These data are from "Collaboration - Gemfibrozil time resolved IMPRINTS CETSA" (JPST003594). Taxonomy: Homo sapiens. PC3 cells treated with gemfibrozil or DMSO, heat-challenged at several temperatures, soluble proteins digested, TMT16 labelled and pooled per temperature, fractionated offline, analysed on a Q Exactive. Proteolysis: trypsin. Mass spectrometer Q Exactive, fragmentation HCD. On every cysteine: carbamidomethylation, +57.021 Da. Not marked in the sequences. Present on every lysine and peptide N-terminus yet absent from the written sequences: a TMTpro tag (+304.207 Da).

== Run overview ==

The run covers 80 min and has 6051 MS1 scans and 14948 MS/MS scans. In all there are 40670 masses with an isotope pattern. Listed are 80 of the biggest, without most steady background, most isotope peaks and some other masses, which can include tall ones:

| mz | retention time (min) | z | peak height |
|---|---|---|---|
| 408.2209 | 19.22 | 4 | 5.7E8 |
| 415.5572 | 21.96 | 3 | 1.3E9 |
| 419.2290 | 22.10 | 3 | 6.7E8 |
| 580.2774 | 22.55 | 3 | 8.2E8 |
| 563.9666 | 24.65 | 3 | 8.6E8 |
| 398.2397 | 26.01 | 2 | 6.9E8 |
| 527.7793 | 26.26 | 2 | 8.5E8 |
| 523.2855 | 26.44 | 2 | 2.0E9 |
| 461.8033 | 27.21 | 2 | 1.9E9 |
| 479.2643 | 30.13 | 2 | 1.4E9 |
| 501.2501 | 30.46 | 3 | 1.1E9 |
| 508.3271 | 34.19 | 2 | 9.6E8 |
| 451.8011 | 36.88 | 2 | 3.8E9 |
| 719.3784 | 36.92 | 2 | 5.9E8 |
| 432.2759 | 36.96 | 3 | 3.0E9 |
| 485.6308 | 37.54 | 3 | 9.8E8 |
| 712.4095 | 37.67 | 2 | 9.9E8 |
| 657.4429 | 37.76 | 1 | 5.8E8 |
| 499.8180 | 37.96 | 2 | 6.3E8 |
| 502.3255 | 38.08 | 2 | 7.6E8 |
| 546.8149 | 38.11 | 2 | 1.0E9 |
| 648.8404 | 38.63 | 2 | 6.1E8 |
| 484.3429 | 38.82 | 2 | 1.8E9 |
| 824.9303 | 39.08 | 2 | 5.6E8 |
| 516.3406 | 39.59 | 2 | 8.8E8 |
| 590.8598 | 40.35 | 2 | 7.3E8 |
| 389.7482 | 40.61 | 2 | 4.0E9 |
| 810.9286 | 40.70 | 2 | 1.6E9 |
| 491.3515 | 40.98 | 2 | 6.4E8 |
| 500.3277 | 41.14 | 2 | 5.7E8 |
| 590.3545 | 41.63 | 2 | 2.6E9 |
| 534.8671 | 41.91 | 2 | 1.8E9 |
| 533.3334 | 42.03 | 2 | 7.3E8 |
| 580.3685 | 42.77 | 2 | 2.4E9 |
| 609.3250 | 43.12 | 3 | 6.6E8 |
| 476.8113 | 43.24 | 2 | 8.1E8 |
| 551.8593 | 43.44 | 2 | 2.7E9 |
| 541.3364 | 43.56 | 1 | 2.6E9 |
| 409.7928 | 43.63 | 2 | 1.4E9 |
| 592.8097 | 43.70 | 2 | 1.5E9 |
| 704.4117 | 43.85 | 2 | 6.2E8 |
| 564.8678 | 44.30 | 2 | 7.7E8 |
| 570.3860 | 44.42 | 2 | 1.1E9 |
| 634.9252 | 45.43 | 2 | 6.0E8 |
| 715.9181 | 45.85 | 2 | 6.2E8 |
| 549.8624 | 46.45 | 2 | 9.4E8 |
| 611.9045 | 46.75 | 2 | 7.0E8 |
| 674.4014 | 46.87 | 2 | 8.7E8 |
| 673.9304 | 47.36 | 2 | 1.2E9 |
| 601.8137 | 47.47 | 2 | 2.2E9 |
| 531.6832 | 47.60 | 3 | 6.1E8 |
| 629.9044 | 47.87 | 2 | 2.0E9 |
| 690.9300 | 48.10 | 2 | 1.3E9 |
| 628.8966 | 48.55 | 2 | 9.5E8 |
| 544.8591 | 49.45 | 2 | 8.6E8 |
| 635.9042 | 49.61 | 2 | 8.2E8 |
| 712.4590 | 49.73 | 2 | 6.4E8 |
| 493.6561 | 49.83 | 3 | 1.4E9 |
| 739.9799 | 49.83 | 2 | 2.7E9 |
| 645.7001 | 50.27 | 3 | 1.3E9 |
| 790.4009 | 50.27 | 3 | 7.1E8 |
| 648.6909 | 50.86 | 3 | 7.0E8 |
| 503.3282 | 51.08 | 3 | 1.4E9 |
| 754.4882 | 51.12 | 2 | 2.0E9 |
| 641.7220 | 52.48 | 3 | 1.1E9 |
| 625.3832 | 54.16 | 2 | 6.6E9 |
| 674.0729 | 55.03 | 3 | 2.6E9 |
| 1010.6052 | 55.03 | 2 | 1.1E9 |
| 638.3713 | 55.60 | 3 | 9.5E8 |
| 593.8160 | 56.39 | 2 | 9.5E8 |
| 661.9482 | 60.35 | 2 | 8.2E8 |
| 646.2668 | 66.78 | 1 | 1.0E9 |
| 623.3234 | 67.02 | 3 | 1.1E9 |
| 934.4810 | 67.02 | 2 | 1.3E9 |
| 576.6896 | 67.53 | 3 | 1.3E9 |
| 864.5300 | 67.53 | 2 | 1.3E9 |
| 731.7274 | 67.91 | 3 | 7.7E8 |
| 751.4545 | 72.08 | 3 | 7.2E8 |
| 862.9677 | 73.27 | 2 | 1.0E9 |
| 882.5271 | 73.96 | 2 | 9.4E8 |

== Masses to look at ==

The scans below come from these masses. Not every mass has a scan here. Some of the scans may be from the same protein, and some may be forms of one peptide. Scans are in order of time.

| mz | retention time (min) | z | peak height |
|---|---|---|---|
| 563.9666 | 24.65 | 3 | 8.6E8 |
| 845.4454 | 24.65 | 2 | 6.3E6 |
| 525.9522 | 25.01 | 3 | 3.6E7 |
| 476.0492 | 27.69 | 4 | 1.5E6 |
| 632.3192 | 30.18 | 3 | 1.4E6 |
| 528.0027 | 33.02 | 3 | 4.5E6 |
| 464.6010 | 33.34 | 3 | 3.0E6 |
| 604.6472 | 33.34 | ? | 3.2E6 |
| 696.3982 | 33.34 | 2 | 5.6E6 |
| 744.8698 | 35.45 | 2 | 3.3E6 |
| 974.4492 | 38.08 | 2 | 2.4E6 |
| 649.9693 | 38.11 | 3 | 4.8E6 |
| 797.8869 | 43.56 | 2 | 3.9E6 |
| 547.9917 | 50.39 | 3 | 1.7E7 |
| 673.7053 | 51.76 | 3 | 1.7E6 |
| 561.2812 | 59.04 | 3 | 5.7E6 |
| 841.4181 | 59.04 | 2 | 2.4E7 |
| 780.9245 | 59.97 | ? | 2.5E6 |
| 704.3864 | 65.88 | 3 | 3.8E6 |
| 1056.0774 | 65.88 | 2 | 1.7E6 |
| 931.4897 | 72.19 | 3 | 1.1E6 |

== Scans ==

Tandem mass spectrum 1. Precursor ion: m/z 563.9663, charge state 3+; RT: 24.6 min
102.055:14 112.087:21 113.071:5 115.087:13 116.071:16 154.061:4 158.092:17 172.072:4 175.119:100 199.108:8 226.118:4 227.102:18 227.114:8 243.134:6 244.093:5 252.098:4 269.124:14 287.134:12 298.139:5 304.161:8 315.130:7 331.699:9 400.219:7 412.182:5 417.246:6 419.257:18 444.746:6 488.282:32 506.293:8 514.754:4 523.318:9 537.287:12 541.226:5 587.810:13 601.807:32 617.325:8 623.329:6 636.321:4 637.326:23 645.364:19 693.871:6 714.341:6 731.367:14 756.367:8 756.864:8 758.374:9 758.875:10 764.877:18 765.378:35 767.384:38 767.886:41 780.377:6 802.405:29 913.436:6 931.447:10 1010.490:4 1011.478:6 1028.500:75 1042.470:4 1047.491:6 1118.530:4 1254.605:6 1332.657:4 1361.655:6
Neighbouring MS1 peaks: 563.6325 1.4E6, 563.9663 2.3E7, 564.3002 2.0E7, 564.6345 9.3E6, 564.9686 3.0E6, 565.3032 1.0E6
Possible peptides:
1. NSRPEANEALER | near certain
From: Chloride intracellular channel protein 4 (CLIC4, Q9Y696)
Fragment matches: 102.055 (imm. E) | 112.087 (imm. R-NH3) | 158.092 (y1-NH3+) | 175.119 (y1+) | 199.108 (int. PE-CO) | 227.102 (int. PE) | 243.134 (int. LE) | 244.093 (int. NE) | 287.134 (y2-NH3+) | 298.139 (int. PEA) | 304.161 (y2+) | 315.130 (int. EAN) | 331.699 (b3++) | 400.219 (y3-NH3+) | 412.182 (int. PEAN) | 417.246 (y3+) | 419.257 (b1+) | 444.746 (b5++) | 488.282 (y4+) | 506.293 (b2+) | 514.754 (y9++) | 537.287 (b7++) | 541.226 (int. PEANE) | 601.807 (b8++) | 617.325 (y5+) | 636.321 (y11++) | 637.326 (b9++) | 645.364 (b3-NH3+) | 693.871 (b10++) | 714.341 (y6-NH3+) | 731.367 (y6+) | 802.405 (y7+) | 913.436 (y8-H2O+) | 931.447 (y8+) | 1010.490 (y9-H2O+) | 1011.478 (y9-NH3+) | 1028.500 (y9+) | 1254.605 (y11-NH3+)

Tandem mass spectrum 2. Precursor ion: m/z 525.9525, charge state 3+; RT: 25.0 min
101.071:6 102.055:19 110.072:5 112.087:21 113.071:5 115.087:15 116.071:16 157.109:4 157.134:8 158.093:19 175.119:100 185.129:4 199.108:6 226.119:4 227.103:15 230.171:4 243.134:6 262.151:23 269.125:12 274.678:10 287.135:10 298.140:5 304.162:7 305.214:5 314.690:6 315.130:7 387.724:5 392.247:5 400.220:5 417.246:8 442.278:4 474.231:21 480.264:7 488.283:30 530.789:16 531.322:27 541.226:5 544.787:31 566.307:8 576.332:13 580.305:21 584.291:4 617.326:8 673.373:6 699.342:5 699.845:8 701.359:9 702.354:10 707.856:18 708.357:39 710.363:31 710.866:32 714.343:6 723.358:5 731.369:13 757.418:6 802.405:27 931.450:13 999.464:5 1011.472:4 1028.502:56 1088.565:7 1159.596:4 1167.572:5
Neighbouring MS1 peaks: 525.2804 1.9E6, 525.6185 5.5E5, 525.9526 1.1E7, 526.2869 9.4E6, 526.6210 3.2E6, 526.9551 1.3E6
Against scan 1, this peptide measures about 114.04 Da lighter. Shared peaks include scan 1's y2+, y3+, y4+, y5+, y6+, y7+, y8+ and y9+. Moved by the same mass, divided by the ion's charge: scan 1's b2+ to 392.247 (b1+ here), b3++ to 274.678 (b2++ here), b5++ to 387.724 (b4++ here), b7++ to 480.264 (b6++ here), b8++ to 544.787 (b7++ here).
Possible peptides:
1. SRPEANEALER | near certain
From: Chloride intracellular channel protein 4 (CLIC4, Q9Y696)
Fragment matches: 102.055 (imm. E) | 112.087 (imm. R-NH3) | 157.109 (y1-H2O+) | 157.134 (int. AL-CO) | 158.093 (y1-NH3+) | 175.119 (y1+) | 185.129 (int. AL) | 199.108 (int. PE-CO) | 227.103 (int. PE) | 243.134 (int. LE) | 274.678 (b2++) | 287.135 (y2-NH3+) | 298.140 (int. PEA) | 304.162 (y2+) | 305.214 (whole tag) | 314.690 (b3-NH3++) | 315.130 (int. EAN) | 387.724 (b4++) | 392.247 (b1+) | 400.220 (y3-NH3+) | 417.246 (y3+) | 480.264 (b6++) | 488.283 (y4+) | 531.322 (b2-NH3+) | 541.226 (int. PEANE) | 544.787 (b7++) | 580.305 (b8++) | 584.291 (y10-NH3++) | 617.326 (y5+) | 714.343 (y6-NH3+) | 731.369 (y6+) | 757.418 (b4-NH3+) | 802.405 (y7+) | 931.450 (y8+) | 1011.472 (y9-NH3+) | 1028.502 (y9+) | 1088.565 (b7+) | 1159.596 (b8+) | 1167.572 (y10-NH3+)

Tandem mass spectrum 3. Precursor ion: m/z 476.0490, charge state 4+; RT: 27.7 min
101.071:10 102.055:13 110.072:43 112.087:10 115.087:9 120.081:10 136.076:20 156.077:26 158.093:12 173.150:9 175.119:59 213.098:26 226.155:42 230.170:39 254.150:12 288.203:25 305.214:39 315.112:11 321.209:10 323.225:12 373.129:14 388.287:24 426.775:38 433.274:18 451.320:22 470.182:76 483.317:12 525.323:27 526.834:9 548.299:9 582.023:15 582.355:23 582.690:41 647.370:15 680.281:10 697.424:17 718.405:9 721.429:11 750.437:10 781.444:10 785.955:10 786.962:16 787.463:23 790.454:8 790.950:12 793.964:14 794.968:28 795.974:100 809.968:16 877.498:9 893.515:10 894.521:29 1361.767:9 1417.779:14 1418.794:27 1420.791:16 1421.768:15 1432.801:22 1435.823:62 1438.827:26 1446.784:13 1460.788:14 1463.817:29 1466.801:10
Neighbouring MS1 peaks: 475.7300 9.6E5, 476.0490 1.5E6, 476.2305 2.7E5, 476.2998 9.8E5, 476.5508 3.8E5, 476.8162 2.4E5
Possible peptides:
1. KDISQNKR | very likely
From: Heat shock 70 kDa protein 1A (HSPA1A, P0DMV8) (or a close relative)
Fragment matches: 101.071 (imm. Q) | 112.087 (imm. R-NH3) | 158.093 (y1-NH3+) | 175.119 (y1+) | 305.214 (whole tag) | 426.775 (b2++) | 483.317 (b3++) | 525.323 (y6++) | 526.834 (b4++) | 582.355 (b5-NH3++)

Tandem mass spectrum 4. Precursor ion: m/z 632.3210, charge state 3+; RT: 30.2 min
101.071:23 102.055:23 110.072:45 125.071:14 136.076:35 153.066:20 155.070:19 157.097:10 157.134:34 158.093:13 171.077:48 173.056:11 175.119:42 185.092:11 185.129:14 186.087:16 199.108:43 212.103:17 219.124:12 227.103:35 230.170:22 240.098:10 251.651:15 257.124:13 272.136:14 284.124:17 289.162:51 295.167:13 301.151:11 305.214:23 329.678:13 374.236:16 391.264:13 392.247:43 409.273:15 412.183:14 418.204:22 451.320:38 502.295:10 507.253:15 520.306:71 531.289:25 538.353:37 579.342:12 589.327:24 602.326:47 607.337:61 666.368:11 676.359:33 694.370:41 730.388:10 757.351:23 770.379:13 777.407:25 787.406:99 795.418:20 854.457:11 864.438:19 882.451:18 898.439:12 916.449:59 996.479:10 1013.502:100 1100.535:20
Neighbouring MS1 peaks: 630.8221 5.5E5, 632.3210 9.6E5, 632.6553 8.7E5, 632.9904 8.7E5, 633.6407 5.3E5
Possible peptides:
1. SQSSTSPEGQALENR | near certain
From: SH3 domain-binding protein 5 (SH3BP5, O60239)
Fragment matches: 101.071 (imm. Q) | 102.055 (imm. E) | 157.097 (int. SP-CO) | 157.134 (int. AL-CO) | 158.093 (y1-NH3+) | 175.119 (y1+) | 185.092 (int. SP) | 185.129 (int. AL) | 186.087 (int. GQ) | 199.108 (int. PE-CO) | 227.103 (int. PE) | 257.124 (int. GQA) | 272.136 (y2-NH3+) | 284.124 (int. PEG) | 289.162 (y2+) | 305.214 (whole tag) | 392.247 (b1+) | 412.183 (int. PEGQ) | 418.204 (y3+) | 502.295 (b2-H2O+) | 507.253 (y9++) | 520.306 (b2+) | 531.289 (y4+) | 579.342 (a3+) | 589.327 (b3-H2O+) | 602.326 (y5+) | 607.337 (b3+) | 676.359 (b4-H2O+) | 694.370 (b4+) | 730.388 (y6+) | 770.379 (y7-NH3+) | 777.407 (b5-H2O+) | 787.406 (y7+) | 795.418 (b5+) | 854.457 (a6+) | 864.438 (b6-H2O+) | 882.451 (b6+) | 898.439 (y8-H2O+) | 916.449 (y8+) | 996.479 (y9-NH3+) | 1013.502 (y9+) | 1100.535 (y10+)

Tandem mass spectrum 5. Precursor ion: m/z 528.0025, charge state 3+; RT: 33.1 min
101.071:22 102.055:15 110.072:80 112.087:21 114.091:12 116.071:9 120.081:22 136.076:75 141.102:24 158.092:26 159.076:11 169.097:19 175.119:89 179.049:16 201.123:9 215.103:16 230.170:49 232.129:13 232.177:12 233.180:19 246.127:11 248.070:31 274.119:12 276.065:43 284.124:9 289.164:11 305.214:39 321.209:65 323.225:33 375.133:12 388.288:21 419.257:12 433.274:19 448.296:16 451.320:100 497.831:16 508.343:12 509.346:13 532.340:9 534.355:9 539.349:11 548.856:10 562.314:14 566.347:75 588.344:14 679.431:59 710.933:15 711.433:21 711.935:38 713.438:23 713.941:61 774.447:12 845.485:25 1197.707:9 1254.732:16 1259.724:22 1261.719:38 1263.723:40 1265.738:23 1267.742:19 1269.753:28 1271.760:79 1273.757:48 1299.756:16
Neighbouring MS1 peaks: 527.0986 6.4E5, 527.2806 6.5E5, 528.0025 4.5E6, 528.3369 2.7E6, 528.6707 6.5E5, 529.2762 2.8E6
Possible peptides:
1. KASVTIQAR | very likely
From: Coiled-coil domain-containing protein 6 (CCDC6, Q16204)
Fragment matches: 101.071 (imm. Q) | 112.087 (imm. R-NH3) | 158.092 (y1-NH3+) | 175.119 (y1+) | 305.214 (whole tag) | 448.296 (b3++) | 497.831 (b4++) | 539.349 (b5-H2O++) | 588.344 (y5+) | 774.447 (y7+) | 845.485 (y8+)

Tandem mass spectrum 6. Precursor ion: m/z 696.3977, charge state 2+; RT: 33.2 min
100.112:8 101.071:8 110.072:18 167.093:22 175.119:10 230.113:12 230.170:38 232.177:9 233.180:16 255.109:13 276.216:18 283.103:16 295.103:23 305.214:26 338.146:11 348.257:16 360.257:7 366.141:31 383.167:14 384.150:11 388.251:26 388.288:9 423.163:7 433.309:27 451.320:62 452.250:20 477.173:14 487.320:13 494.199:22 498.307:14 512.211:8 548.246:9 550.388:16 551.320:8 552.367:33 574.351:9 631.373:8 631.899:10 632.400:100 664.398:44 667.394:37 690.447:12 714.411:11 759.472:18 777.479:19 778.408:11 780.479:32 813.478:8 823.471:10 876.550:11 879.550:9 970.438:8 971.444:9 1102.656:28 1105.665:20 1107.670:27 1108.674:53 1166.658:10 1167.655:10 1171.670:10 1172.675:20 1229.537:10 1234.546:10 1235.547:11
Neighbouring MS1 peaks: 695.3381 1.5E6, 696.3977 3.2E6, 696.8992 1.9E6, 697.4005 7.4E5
Possible peptides:
1. M[Oxidation]VSGM[Oxidation]VK | very likely
From: Lysine--tRNA ligase (KARS1, Q15046)
Fragment matches: 305.214 (whole tag) | 433.309 (y1-H2O+) | 451.320 (y1+) | 452.250 (b1+) | 487.320 (b2-CH4SO+) | 550.388 (y2+) | 551.320 (b2+) | 574.351 (b3-CH4SO+) | 631.373 (b4-CH4SO+) | 664.398 (precursor-CH4SO++) | 690.447 (y4-CH4SO+) | 777.479 (y5-CH4SO+) | 778.408 (b5-CH4SO+) | 823.471 (y5-H2O+) | 876.550 (y6-CH4SO+)

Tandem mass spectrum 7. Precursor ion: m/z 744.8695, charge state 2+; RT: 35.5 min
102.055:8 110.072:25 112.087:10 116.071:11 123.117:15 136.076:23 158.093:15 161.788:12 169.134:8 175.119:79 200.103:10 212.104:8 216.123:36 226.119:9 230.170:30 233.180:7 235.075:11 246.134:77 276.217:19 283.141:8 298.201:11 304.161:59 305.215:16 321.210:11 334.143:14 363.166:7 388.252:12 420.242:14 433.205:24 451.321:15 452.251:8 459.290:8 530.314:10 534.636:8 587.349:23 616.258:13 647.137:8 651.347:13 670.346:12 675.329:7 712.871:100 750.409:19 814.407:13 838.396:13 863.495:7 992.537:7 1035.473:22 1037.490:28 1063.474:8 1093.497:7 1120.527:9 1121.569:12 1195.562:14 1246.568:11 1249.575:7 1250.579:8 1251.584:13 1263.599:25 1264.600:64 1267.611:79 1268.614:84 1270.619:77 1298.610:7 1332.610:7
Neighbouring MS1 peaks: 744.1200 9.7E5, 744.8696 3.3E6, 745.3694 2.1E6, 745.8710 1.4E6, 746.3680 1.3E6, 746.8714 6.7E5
Possible peptides:
1. M[Oxidation]AQYLEEER | near certain
From: Coiled-coil domain-containing protein 6 (CCDC6, Q16204)
Fragment matches: 102.055 (imm. E) | 112.087 (imm. R-NH3) | 136.076 (imm. Y) | 158.093 (y1-NH3+) | 175.119 (y1+) | 304.161 (y2+) | 305.215 (whole tag) | 363.166 (int. AQY) | 433.205 (y3+) | 452.251 (b1+) | 459.290 (b2-CH4SO+) | 587.349 (b3-CH4SO+) | 651.347 (b3+) | 675.329 (y5+) | 712.871 (precursor-CH4SO++) | 750.409 (b4-CH4SO+) | 814.407 (b4+) | 838.396 (y6+) | 863.495 (b5-CH4SO+) | 992.537 (b6-CH4SO+) | 1037.490 (y8+)

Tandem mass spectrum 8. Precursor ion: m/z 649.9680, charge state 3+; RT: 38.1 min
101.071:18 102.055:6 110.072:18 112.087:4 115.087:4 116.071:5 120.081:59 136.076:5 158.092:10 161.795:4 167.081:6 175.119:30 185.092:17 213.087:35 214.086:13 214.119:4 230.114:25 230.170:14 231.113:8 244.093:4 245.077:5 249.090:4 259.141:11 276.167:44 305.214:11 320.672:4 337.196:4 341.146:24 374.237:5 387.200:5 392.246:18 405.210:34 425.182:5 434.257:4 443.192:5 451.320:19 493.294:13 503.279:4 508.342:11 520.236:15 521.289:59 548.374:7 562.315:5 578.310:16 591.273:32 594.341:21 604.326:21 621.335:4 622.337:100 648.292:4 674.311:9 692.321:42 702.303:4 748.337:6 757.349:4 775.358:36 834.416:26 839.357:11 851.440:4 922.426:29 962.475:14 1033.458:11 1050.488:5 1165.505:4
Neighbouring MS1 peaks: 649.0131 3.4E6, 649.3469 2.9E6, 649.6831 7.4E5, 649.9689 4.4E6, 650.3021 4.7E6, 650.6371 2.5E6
Possible peptides:
1. SETPDQFM[Oxidation]TADETR | near certain
From: CD44 antigen (CD44, P16070)
Fragment matches: 101.071 (imm. Q) | 102.055 (imm. E) | 112.087 (imm. R-NH3) | 120.081 (imm. F) | 158.092 (y1-NH3+) | 175.119 (y1+) | 185.092 (int. PD-CO) | 213.087 (int. PD) | 244.093 (int. DQ) | 245.077 (int. DE) | 249.090 (int. M[Oxidation]T) | 259.141 (y2-NH3+) | 276.167 (y2+) | 305.214 (whole tag) | 341.146 (int. PDQ) | 387.200 (y3-H2O+) | 392.246 (b1+) | 405.210 (y3+) | 493.294 (a2+) | 503.279 (b2-H2O+) | 520.236 (y4+) | 521.289 (b2+) | 591.273 (y5+) | 594.341 (a3+) | 604.326 (b3-H2O+) | 622.337 (b3+) | 674.311 (y6-H2O+) | 692.321 (y6+) | 775.358 (y7-CH4SO+) | 834.416 (b5+) | 839.357 (y7+) | 922.426 (y8-CH4SO+) | 962.475 (b6+) | 1050.488 (y9-CH4SO+) | 1165.505 (y10-CH4SO+)

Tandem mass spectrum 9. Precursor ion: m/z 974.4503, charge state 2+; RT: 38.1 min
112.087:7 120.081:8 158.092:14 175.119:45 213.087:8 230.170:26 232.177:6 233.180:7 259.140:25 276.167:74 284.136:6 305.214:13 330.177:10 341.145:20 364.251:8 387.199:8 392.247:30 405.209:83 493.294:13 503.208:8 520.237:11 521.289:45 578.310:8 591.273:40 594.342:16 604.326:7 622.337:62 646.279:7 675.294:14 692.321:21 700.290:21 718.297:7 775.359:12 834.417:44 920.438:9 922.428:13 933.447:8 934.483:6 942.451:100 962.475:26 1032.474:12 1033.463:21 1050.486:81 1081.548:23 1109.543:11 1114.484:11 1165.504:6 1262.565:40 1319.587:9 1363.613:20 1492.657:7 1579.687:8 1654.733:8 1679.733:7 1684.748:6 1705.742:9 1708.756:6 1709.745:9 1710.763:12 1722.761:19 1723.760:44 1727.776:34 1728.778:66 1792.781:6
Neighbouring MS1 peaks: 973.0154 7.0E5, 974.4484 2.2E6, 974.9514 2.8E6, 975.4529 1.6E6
Same neutral mass as scan 8, in a different charge state and at about the same time. Recurring here: that scan's b5+, b6+, y1+, y2+, y3+, y4+, y5+ and y6+.
Possible peptides:
1. SETPDQFM[Oxidation]TADETR | near certain
From: CD44 antigen (CD44, P16070)
Fragment matches: 112.087 (imm. R-NH3) | 120.081 (imm. F) | 158.092 (y1-NH3+) | 175.119 (y1+) | 213.087 (int. PD) | 259.140 (y2-NH3+) | 276.167 (y2+) | 305.214 (whole tag) | 341.145 (int. PDQ) | 364.251 (a1+) | 387.199 (y3-H2O+) | 392.247 (b1+) | 405.209 (y3+) | 493.294 (a2+) | 503.208 (y4-NH3+) | 520.237 (y4+) | 521.289 (b2+) | 591.273 (y5+) | 594.342 (a3+) | 604.326 (b3-H2O+) | 622.337 (b3+) | 675.294 (y6-NH3+) | 692.321 (y6+) | 775.359 (y7-CH4SO+) | 834.417 (b5+) | 922.428 (y8-CH4SO+) | 934.483 (a6+) | 942.451 (precursor-CH4SO++) | 962.475 (b6+) | 1050.486 (y9-CH4SO+) | 1081.548 (a7+) | 1109.543 (b7+) | 1114.484 (y9+) | 1262.565 (y11-CH4SO+) | 1363.613 (y12-CH4SO+) | 1492.657 (y13-CH4SO+) | 1654.733 (b12-H2O+)

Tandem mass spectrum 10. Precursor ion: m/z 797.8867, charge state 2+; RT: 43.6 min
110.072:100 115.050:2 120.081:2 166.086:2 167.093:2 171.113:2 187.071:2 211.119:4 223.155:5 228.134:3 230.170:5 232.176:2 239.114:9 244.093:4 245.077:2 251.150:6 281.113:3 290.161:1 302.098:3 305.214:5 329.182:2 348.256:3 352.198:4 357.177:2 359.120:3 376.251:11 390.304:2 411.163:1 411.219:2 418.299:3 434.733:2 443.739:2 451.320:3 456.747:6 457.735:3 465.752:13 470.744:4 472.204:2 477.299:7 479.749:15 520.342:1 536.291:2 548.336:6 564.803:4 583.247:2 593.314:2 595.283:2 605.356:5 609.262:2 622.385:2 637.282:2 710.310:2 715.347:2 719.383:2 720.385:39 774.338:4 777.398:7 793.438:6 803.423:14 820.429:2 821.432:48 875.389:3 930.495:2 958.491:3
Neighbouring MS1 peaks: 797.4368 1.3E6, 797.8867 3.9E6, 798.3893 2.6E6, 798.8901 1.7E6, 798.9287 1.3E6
Possible peptides:
1. ATAGDTHLGGEDF | near certain
From: Heat shock 70 kDa protein 1A (HSPA1A, P0DMV8) (or a close relative)
Fragment matches: 110.072 (imm. H) | 115.050 (int. GG) | 120.081 (imm. F) | 166.086 (y1+) | 171.113 (int. LG) | 187.071 (int. GE) | 211.119 (int. TH-CO) | 223.155 (int. HL-CO) | 228.134 (int. LGG) | 239.114 (int. TH) | 244.093 (int. AGD) | 245.077 (int. ED) | 251.150 (int. HL) | 281.113 (y2+) | 302.098 (int. GED) | 305.214 (whole tag) | 348.256 (a1+) | 352.198 (int. THL) | 357.177 (int. LGGE) | 359.120 (int. GGED) | 376.251 (b1+) | 411.163 (int. GDTH) | 470.744 (b7-H2O++) | 477.299 (b2+) | 479.749 (b7++) | 520.342 (a3+) | 536.291 (b8++) | 548.336 (b3+) | 564.803 (b9++) | 593.314 (b10++) | 605.356 (b4+) | 637.282 (y6+) | 715.347 (b12++) | 720.385 (b5+) | 774.338 (y7+) | 793.438 (a6+) | 803.423 (b6-H2O+) | 821.432 (b6+) | 875.389 (y8+) | 930.495 (a7+) | 958.491 (b7+)

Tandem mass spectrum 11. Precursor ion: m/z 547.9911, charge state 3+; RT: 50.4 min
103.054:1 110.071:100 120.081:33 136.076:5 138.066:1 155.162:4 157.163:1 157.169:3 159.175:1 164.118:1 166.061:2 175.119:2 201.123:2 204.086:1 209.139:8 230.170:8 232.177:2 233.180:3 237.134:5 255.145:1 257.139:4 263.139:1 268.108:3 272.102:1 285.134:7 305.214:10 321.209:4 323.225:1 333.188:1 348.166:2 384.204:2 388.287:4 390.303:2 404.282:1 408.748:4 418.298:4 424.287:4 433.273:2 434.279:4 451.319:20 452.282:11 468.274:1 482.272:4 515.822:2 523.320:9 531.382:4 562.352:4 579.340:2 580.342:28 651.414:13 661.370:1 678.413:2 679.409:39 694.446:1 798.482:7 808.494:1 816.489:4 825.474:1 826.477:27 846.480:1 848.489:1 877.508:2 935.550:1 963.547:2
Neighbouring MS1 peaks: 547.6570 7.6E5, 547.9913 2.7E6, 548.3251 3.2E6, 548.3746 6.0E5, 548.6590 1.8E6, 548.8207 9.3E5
Possible peptides:
1. FAGVFHVEK | near certain
From: CD44 antigen (CD44, P16070)
Fragment matches: 110.071 (imm. H) | 120.081 (imm. F) | 209.139 (int. HV-CO) | 237.134 (int. HV) | 257.139 (int. FH-CO) | 285.134 (int. FH) | 305.214 (whole tag) | 384.204 (int. VFH) | 408.748 (y4++) | 424.287 (a1+) | 451.319 (y1+) | 452.282 (b1+) | 482.272 (b6++) | 523.320 (b2+) | 562.352 (y2-H2O+) | 580.342 (b3+) | 651.414 (a4+) | 679.409 (b4+) | 798.482 (y4-H2O+) | 816.489 (y4+) | 826.477 (b5+)

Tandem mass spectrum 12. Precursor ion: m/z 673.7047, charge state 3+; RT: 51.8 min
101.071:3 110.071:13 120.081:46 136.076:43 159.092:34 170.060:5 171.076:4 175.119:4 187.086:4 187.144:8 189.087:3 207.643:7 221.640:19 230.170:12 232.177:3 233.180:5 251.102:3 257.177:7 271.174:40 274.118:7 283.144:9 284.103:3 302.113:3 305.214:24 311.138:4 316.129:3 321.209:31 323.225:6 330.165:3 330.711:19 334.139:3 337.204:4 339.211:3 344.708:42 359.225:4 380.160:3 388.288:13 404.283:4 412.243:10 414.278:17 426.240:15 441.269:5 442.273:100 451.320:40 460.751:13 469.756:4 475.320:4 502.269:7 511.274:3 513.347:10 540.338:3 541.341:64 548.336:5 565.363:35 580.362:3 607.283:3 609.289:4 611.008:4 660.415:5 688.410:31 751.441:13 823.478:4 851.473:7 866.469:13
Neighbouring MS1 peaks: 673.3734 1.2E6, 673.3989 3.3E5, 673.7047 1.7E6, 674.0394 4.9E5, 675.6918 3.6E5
Possible peptides:
1. HVFYSTIDWNK picked at isotope +1 | near certain
From: Ribosomal protein S6 kinase alpha-1 (RPS6KA1, Q15418)
Fragment matches: 110.071 (imm. H) | 120.081 (imm. F) | 136.076 (imm. Y) | 159.092 (imm. W) | 171.076 (int. ST-H2O) | 189.087 (int. ST) | 221.640 (b1++) | 251.102 (int. YS) | 271.174 (b2++) | 274.118 (int. DW-CO) | 283.144 (int. FY-CO) | 302.113 (int. DW) | 305.214 (whole tag) | 311.138 (int. FY) | 330.165 (int. TID) | 344.708 (b3++) | 414.278 (a1+) | 426.240 (b4++) | 442.273 (b1+) | 451.320 (y1+) | 460.751 (b5-H2O++) | 469.756 (b5++) | 511.274 (b6-H2O++) | 513.347 (a2+) | 541.341 (b2+) | 548.336 (y2-NH3+) | 565.363 (y2+) | 660.415 (a3+) | 688.410 (b3+) | 751.441 (y3+) | 823.478 (a4+) | 851.473 (b4+) | 866.469 (y4+)

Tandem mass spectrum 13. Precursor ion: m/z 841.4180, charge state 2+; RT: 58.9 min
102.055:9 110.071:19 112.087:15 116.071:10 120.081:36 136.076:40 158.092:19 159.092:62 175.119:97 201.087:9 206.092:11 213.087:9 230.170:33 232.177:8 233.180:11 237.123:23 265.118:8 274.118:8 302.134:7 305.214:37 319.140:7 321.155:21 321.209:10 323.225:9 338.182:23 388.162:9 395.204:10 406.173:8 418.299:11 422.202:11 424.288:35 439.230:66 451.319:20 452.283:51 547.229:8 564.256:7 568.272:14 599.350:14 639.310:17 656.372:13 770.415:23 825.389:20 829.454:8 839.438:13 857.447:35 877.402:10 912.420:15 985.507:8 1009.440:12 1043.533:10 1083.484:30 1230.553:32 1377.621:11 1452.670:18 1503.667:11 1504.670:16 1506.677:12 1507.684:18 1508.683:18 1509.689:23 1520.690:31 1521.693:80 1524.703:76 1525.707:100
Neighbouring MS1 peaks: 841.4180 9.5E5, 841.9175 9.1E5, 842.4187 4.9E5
Possible peptides:
1. FFGNSWAETYR | near certain
From: Aflatoxin B1 aldehyde reductase member 2 (AKR7A2, O43488)
Fragment matches: 102.055 (imm. E) | 112.087 (imm. R-NH3) | 120.081 (imm. F) | 136.076 (imm. Y) | 158.092 (y1-NH3+) | 159.092 (imm. W) | 175.119 (y1+) | 201.087 (int. AE) | 237.123 (int. TY-CO) | 265.118 (int. TY) | 274.118 (int. SW) | 302.134 (int. AET) | 305.214 (whole tag) | 319.140 (int. FGN) | 321.155 (y2-NH3+) | 338.182 (y2+) | 388.162 (int. NSW) | 406.173 (int. FGNS) | 422.202 (y3-NH3+) | 424.288 (a1+) | 439.230 (y3+) | 452.283 (b1+) | 568.272 (y4+) | 599.350 (b2+) | 639.310 (y5+) | 656.372 (b3+) | 770.415 (b4+) | 825.389 (y6+) | 829.454 (a5+) | 839.438 (b5-H2O+) | 857.447 (b5+) | 912.420 (y7+) | 1009.440 (y8-NH3+) | 1043.533 (b6+) | 1083.484 (y9+) | 1230.553 (y10+)

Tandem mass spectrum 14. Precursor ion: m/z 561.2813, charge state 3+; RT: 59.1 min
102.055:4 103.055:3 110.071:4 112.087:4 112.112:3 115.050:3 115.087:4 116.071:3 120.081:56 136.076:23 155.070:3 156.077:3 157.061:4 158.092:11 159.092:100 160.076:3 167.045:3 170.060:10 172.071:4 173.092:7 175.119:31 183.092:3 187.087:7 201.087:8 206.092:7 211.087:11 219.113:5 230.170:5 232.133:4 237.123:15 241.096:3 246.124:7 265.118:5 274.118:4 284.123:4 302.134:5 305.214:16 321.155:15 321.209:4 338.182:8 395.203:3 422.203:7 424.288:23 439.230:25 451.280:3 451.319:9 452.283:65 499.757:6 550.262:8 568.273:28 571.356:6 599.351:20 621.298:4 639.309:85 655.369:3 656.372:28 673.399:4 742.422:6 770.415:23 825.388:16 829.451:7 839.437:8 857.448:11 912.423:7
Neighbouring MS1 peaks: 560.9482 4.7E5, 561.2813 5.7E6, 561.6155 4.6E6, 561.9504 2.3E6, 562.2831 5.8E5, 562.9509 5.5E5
Same neutral mass as scan 13, in a different charge state and at about the same time. Recurring here: that scan's b5+, y1+, y2+, y3+, y4+, y5+, y6+ and y7+.
Possible peptides:
1. FFGNSWAETYR | near certain
From: Aflatoxin B1 aldehyde reductase member 2 (AKR7A2, O43488)
Fragment matches: 102.055 (imm. E) | 112.087 (imm. R-NH3) | 120.081 (imm. F) | 136.076 (imm. Y) | 158.092 (y1-NH3+) | 159.092 (imm. W) | 172.071 (int. GN) | 173.092 (int. AE-CO) | 175.119 (y1+) | 201.087 (int. AE) | 237.123 (int. TY-CO) | 246.124 (int. SW-CO) | 265.118 (int. TY) | 274.118 (int. SW) | 284.123 (int. AET-H2O) | 302.134 (int. AET) | 305.214 (whole tag) | 321.155 (y2-NH3+) | 338.182 (y2+) | 422.203 (y3-NH3+) | 424.288 (a1+) | 439.230 (y3+) | 452.283 (b1+) | 550.262 (y4-H2O+) | 568.273 (y4+) | 571.356 (a2+) | 599.351 (b2+) | 621.298 (y5-H2O+) | 639.309 (y5+) | 656.372 (b3+) | 742.422 (a4+) | 770.415 (b4+) | 825.388 (y6+) | 829.451 (a5+) | 839.437 (b5-H2O+) | 857.448 (b5+) | 912.423 (y7+)

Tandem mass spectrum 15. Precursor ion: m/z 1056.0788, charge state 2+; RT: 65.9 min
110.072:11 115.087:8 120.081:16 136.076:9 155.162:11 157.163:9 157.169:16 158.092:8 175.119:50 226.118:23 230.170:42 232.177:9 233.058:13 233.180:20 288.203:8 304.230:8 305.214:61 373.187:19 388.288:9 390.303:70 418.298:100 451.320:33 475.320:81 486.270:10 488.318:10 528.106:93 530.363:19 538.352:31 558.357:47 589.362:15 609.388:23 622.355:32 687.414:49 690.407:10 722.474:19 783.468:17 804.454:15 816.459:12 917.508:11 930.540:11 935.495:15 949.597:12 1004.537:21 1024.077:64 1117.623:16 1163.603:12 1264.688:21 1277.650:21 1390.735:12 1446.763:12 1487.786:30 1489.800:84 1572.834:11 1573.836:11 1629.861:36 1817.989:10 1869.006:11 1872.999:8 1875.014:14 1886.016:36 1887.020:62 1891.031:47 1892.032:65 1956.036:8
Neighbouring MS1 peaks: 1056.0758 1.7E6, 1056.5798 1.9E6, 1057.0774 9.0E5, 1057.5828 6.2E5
Possible peptides:
1. LGM[Oxidation]PQFLSTEAQSLLR | near certain
From: Ribosomal protein S6 kinase alpha-1 (RPS6KA1, Q15418)
Fragment matches: 120.081 (imm. F) | 158.092 (y1-NH3+) | 175.119 (y1+) | 288.203 (y2+) | 305.214 (whole tag) | 373.187 (int. PQF) | 390.303 (a1+) | 418.298 (b1+) | 475.320 (b2+) | 486.270 (int. PQFL) | 488.318 (y4+) | 558.357 (b3-CH4SO+) | 622.355 (b3+) | 687.414 (y6+) | 783.468 (b5-CH4SO+) | 816.459 (y7+) | 917.508 (y8+) | 930.540 (b6-CH4SO+) | 1004.537 (y9+) | 1024.077 (precursor-CH4SO++) | 1117.623 (y10+) | 1264.688 (y11+) | 1489.800 (y13+) | 1572.834 (y14-CH4SO+) | 1573.836 (y14-CH4SO+ 13C) | 1629.861 (y15-CH4SO+)

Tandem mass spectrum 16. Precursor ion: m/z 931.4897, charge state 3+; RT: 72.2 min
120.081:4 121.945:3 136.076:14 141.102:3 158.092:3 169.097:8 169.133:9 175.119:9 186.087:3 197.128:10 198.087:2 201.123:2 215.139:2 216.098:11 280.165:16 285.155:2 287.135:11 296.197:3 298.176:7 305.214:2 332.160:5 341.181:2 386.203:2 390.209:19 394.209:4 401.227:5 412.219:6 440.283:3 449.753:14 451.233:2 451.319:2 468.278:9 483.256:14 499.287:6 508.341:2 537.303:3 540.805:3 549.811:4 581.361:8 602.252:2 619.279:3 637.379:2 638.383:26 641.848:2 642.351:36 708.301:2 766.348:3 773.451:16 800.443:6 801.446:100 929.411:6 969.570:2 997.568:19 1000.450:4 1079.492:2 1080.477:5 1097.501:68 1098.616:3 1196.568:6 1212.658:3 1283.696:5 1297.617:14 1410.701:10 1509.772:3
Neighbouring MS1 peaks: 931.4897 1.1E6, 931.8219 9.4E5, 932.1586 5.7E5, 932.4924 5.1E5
Possible peptides:
1. YLGYPVTNAVITVPAYFNDSQR | near certain
From: Heat shock 70 kDa protein 1A (HSPA1A, P0DMV8)
Fragment matches: 120.081 (imm. F) | 136.076 (imm. Y) | 141.102 (int. PA-CO) | 158.092 (y1-NH3+) | 169.097 (int. PA) | 169.133 (int. PV-CO) | 175.119 (y1+) | 186.087 (int. NA) | 197.128 (int. PV) | 198.087 (int. TN-H2O) | 201.123 (int. VT) | 215.139 (int. IT) | 216.098 (int. TN) | 280.165 (int. PVT-H2O) | 285.155 (int. NAV) | 287.135 (int. TNA) | 298.176 (int. PVT) | 305.214 (whole tag) | 332.160 (int. PAY) | 386.203 (int. VTNA) | 390.209 (y3+) | 412.219 (int. PVTN) | 440.283 (a1+) | 468.278 (b1+) | 483.256 (int. PVTNA) | 581.361 (b2+) | 602.252 (y5-NH3+) | 619.279 (y5+) | 638.383 (b3+) | 708.301 (int. PAYFND) | 766.348 (y6+) | 773.451 (a4+) | 801.446 (b4+) | 929.411 (y7+) | 969.570 (a6+) | 997.568 (b6+) | 1000.450 (y8+) | 1079.492 (y9-H2O+) | 1080.477 (y9-NH3+) | 1097.501 (y9+) | 1098.616 (b7+) | 1196.568 (y10+) | 1212.658 (b8+) | 1283.696 (b9+) | 1297.617 (y11+) | 1410.701 (y12+) | 1509.772 (y13+)

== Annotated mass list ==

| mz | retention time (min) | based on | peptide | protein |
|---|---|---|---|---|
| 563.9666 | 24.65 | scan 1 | NSRPEANEALER | CLIC4 |
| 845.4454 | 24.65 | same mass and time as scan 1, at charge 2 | NSRPEANEALER | CLIC4 |
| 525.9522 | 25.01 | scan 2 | SRPEANEALER | CLIC4 |
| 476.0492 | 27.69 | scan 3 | KDISQNKR | HSPA1A (or a close relative) |
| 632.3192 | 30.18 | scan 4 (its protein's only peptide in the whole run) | SQSSTSPEGQALENR | SH3BP5 (rests on one peptide) |
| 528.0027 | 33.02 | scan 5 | KASVTIQAR | CCDC6 |
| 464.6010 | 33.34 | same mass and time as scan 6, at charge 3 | M[Oxidation]VSGM[Oxidation]VK | KARS1 |
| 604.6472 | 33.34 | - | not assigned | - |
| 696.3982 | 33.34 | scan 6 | M[Oxidation]VSGM[Oxidation]VK | KARS1 |
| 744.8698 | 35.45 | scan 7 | M[Oxidation]AQYLEEER | CCDC6 |
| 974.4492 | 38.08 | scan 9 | SETPDQFM[Oxidation]TADETR | CD44 |
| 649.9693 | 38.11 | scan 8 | SETPDQFM[Oxidation]TADETR | CD44 |
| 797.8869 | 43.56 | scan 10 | ATAGDTHLGGEDF | HSPA1A (or a close relative) |
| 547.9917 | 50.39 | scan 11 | FAGVFHVEK | CD44 |
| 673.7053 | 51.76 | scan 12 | HVFYSTIDWNK picked at isotope +1 | RPS6KA1 |
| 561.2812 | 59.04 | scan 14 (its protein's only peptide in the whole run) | FFGNSWAETYR | AKR7A2 (rests on one peptide) |
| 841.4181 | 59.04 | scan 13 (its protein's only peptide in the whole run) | FFGNSWAETYR | AKR7A2 (rests on one peptide) |
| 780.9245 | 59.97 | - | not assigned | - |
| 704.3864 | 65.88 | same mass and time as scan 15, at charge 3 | LGM[Oxidation]PQFLSTEAQSLLR | RPS6KA1 |
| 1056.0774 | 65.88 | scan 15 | LGM[Oxidation]PQFLSTEAQSLLR | RPS6KA1 |
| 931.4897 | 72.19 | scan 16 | YLGYPVTNAVITVPAYFNDSQR | HSPA1A |

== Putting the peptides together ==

- Scans 1 and 2: 2 peptides of Chloride intracellular channel protein 4 (CLIC4, Q9Y696). These scans cover residues 131-142 of its 253 residues.
- Scans 3, 10 and 16: 3 peptides of Heat shock 70 kDa protein 1A (HSPA1A, P0DMV8). These scans cover residues 134-155, 221-233 and 251-258 of its 641 residues. 2 of the peptides could also come from a close relative.
- Scans 5 and 7: 2 peptides of Coiled-coil domain-containing protein 6 (CCDC6, Q16204). These scans cover residues 96-104 and 287-295 of its 474 residues.
- Scans 8, 9 and 11: 2 peptides of CD44 antigen (CD44, P16070). These scans cover residues 30-38 and 718-731 of its 742 residues.
- Scans 12 and 15: 2 peptides of Ribosomal protein S6 kinase alpha-1 (RPS6KA1, Q15418). These scans cover residues 279-294 and 318-328 of its 735 residues.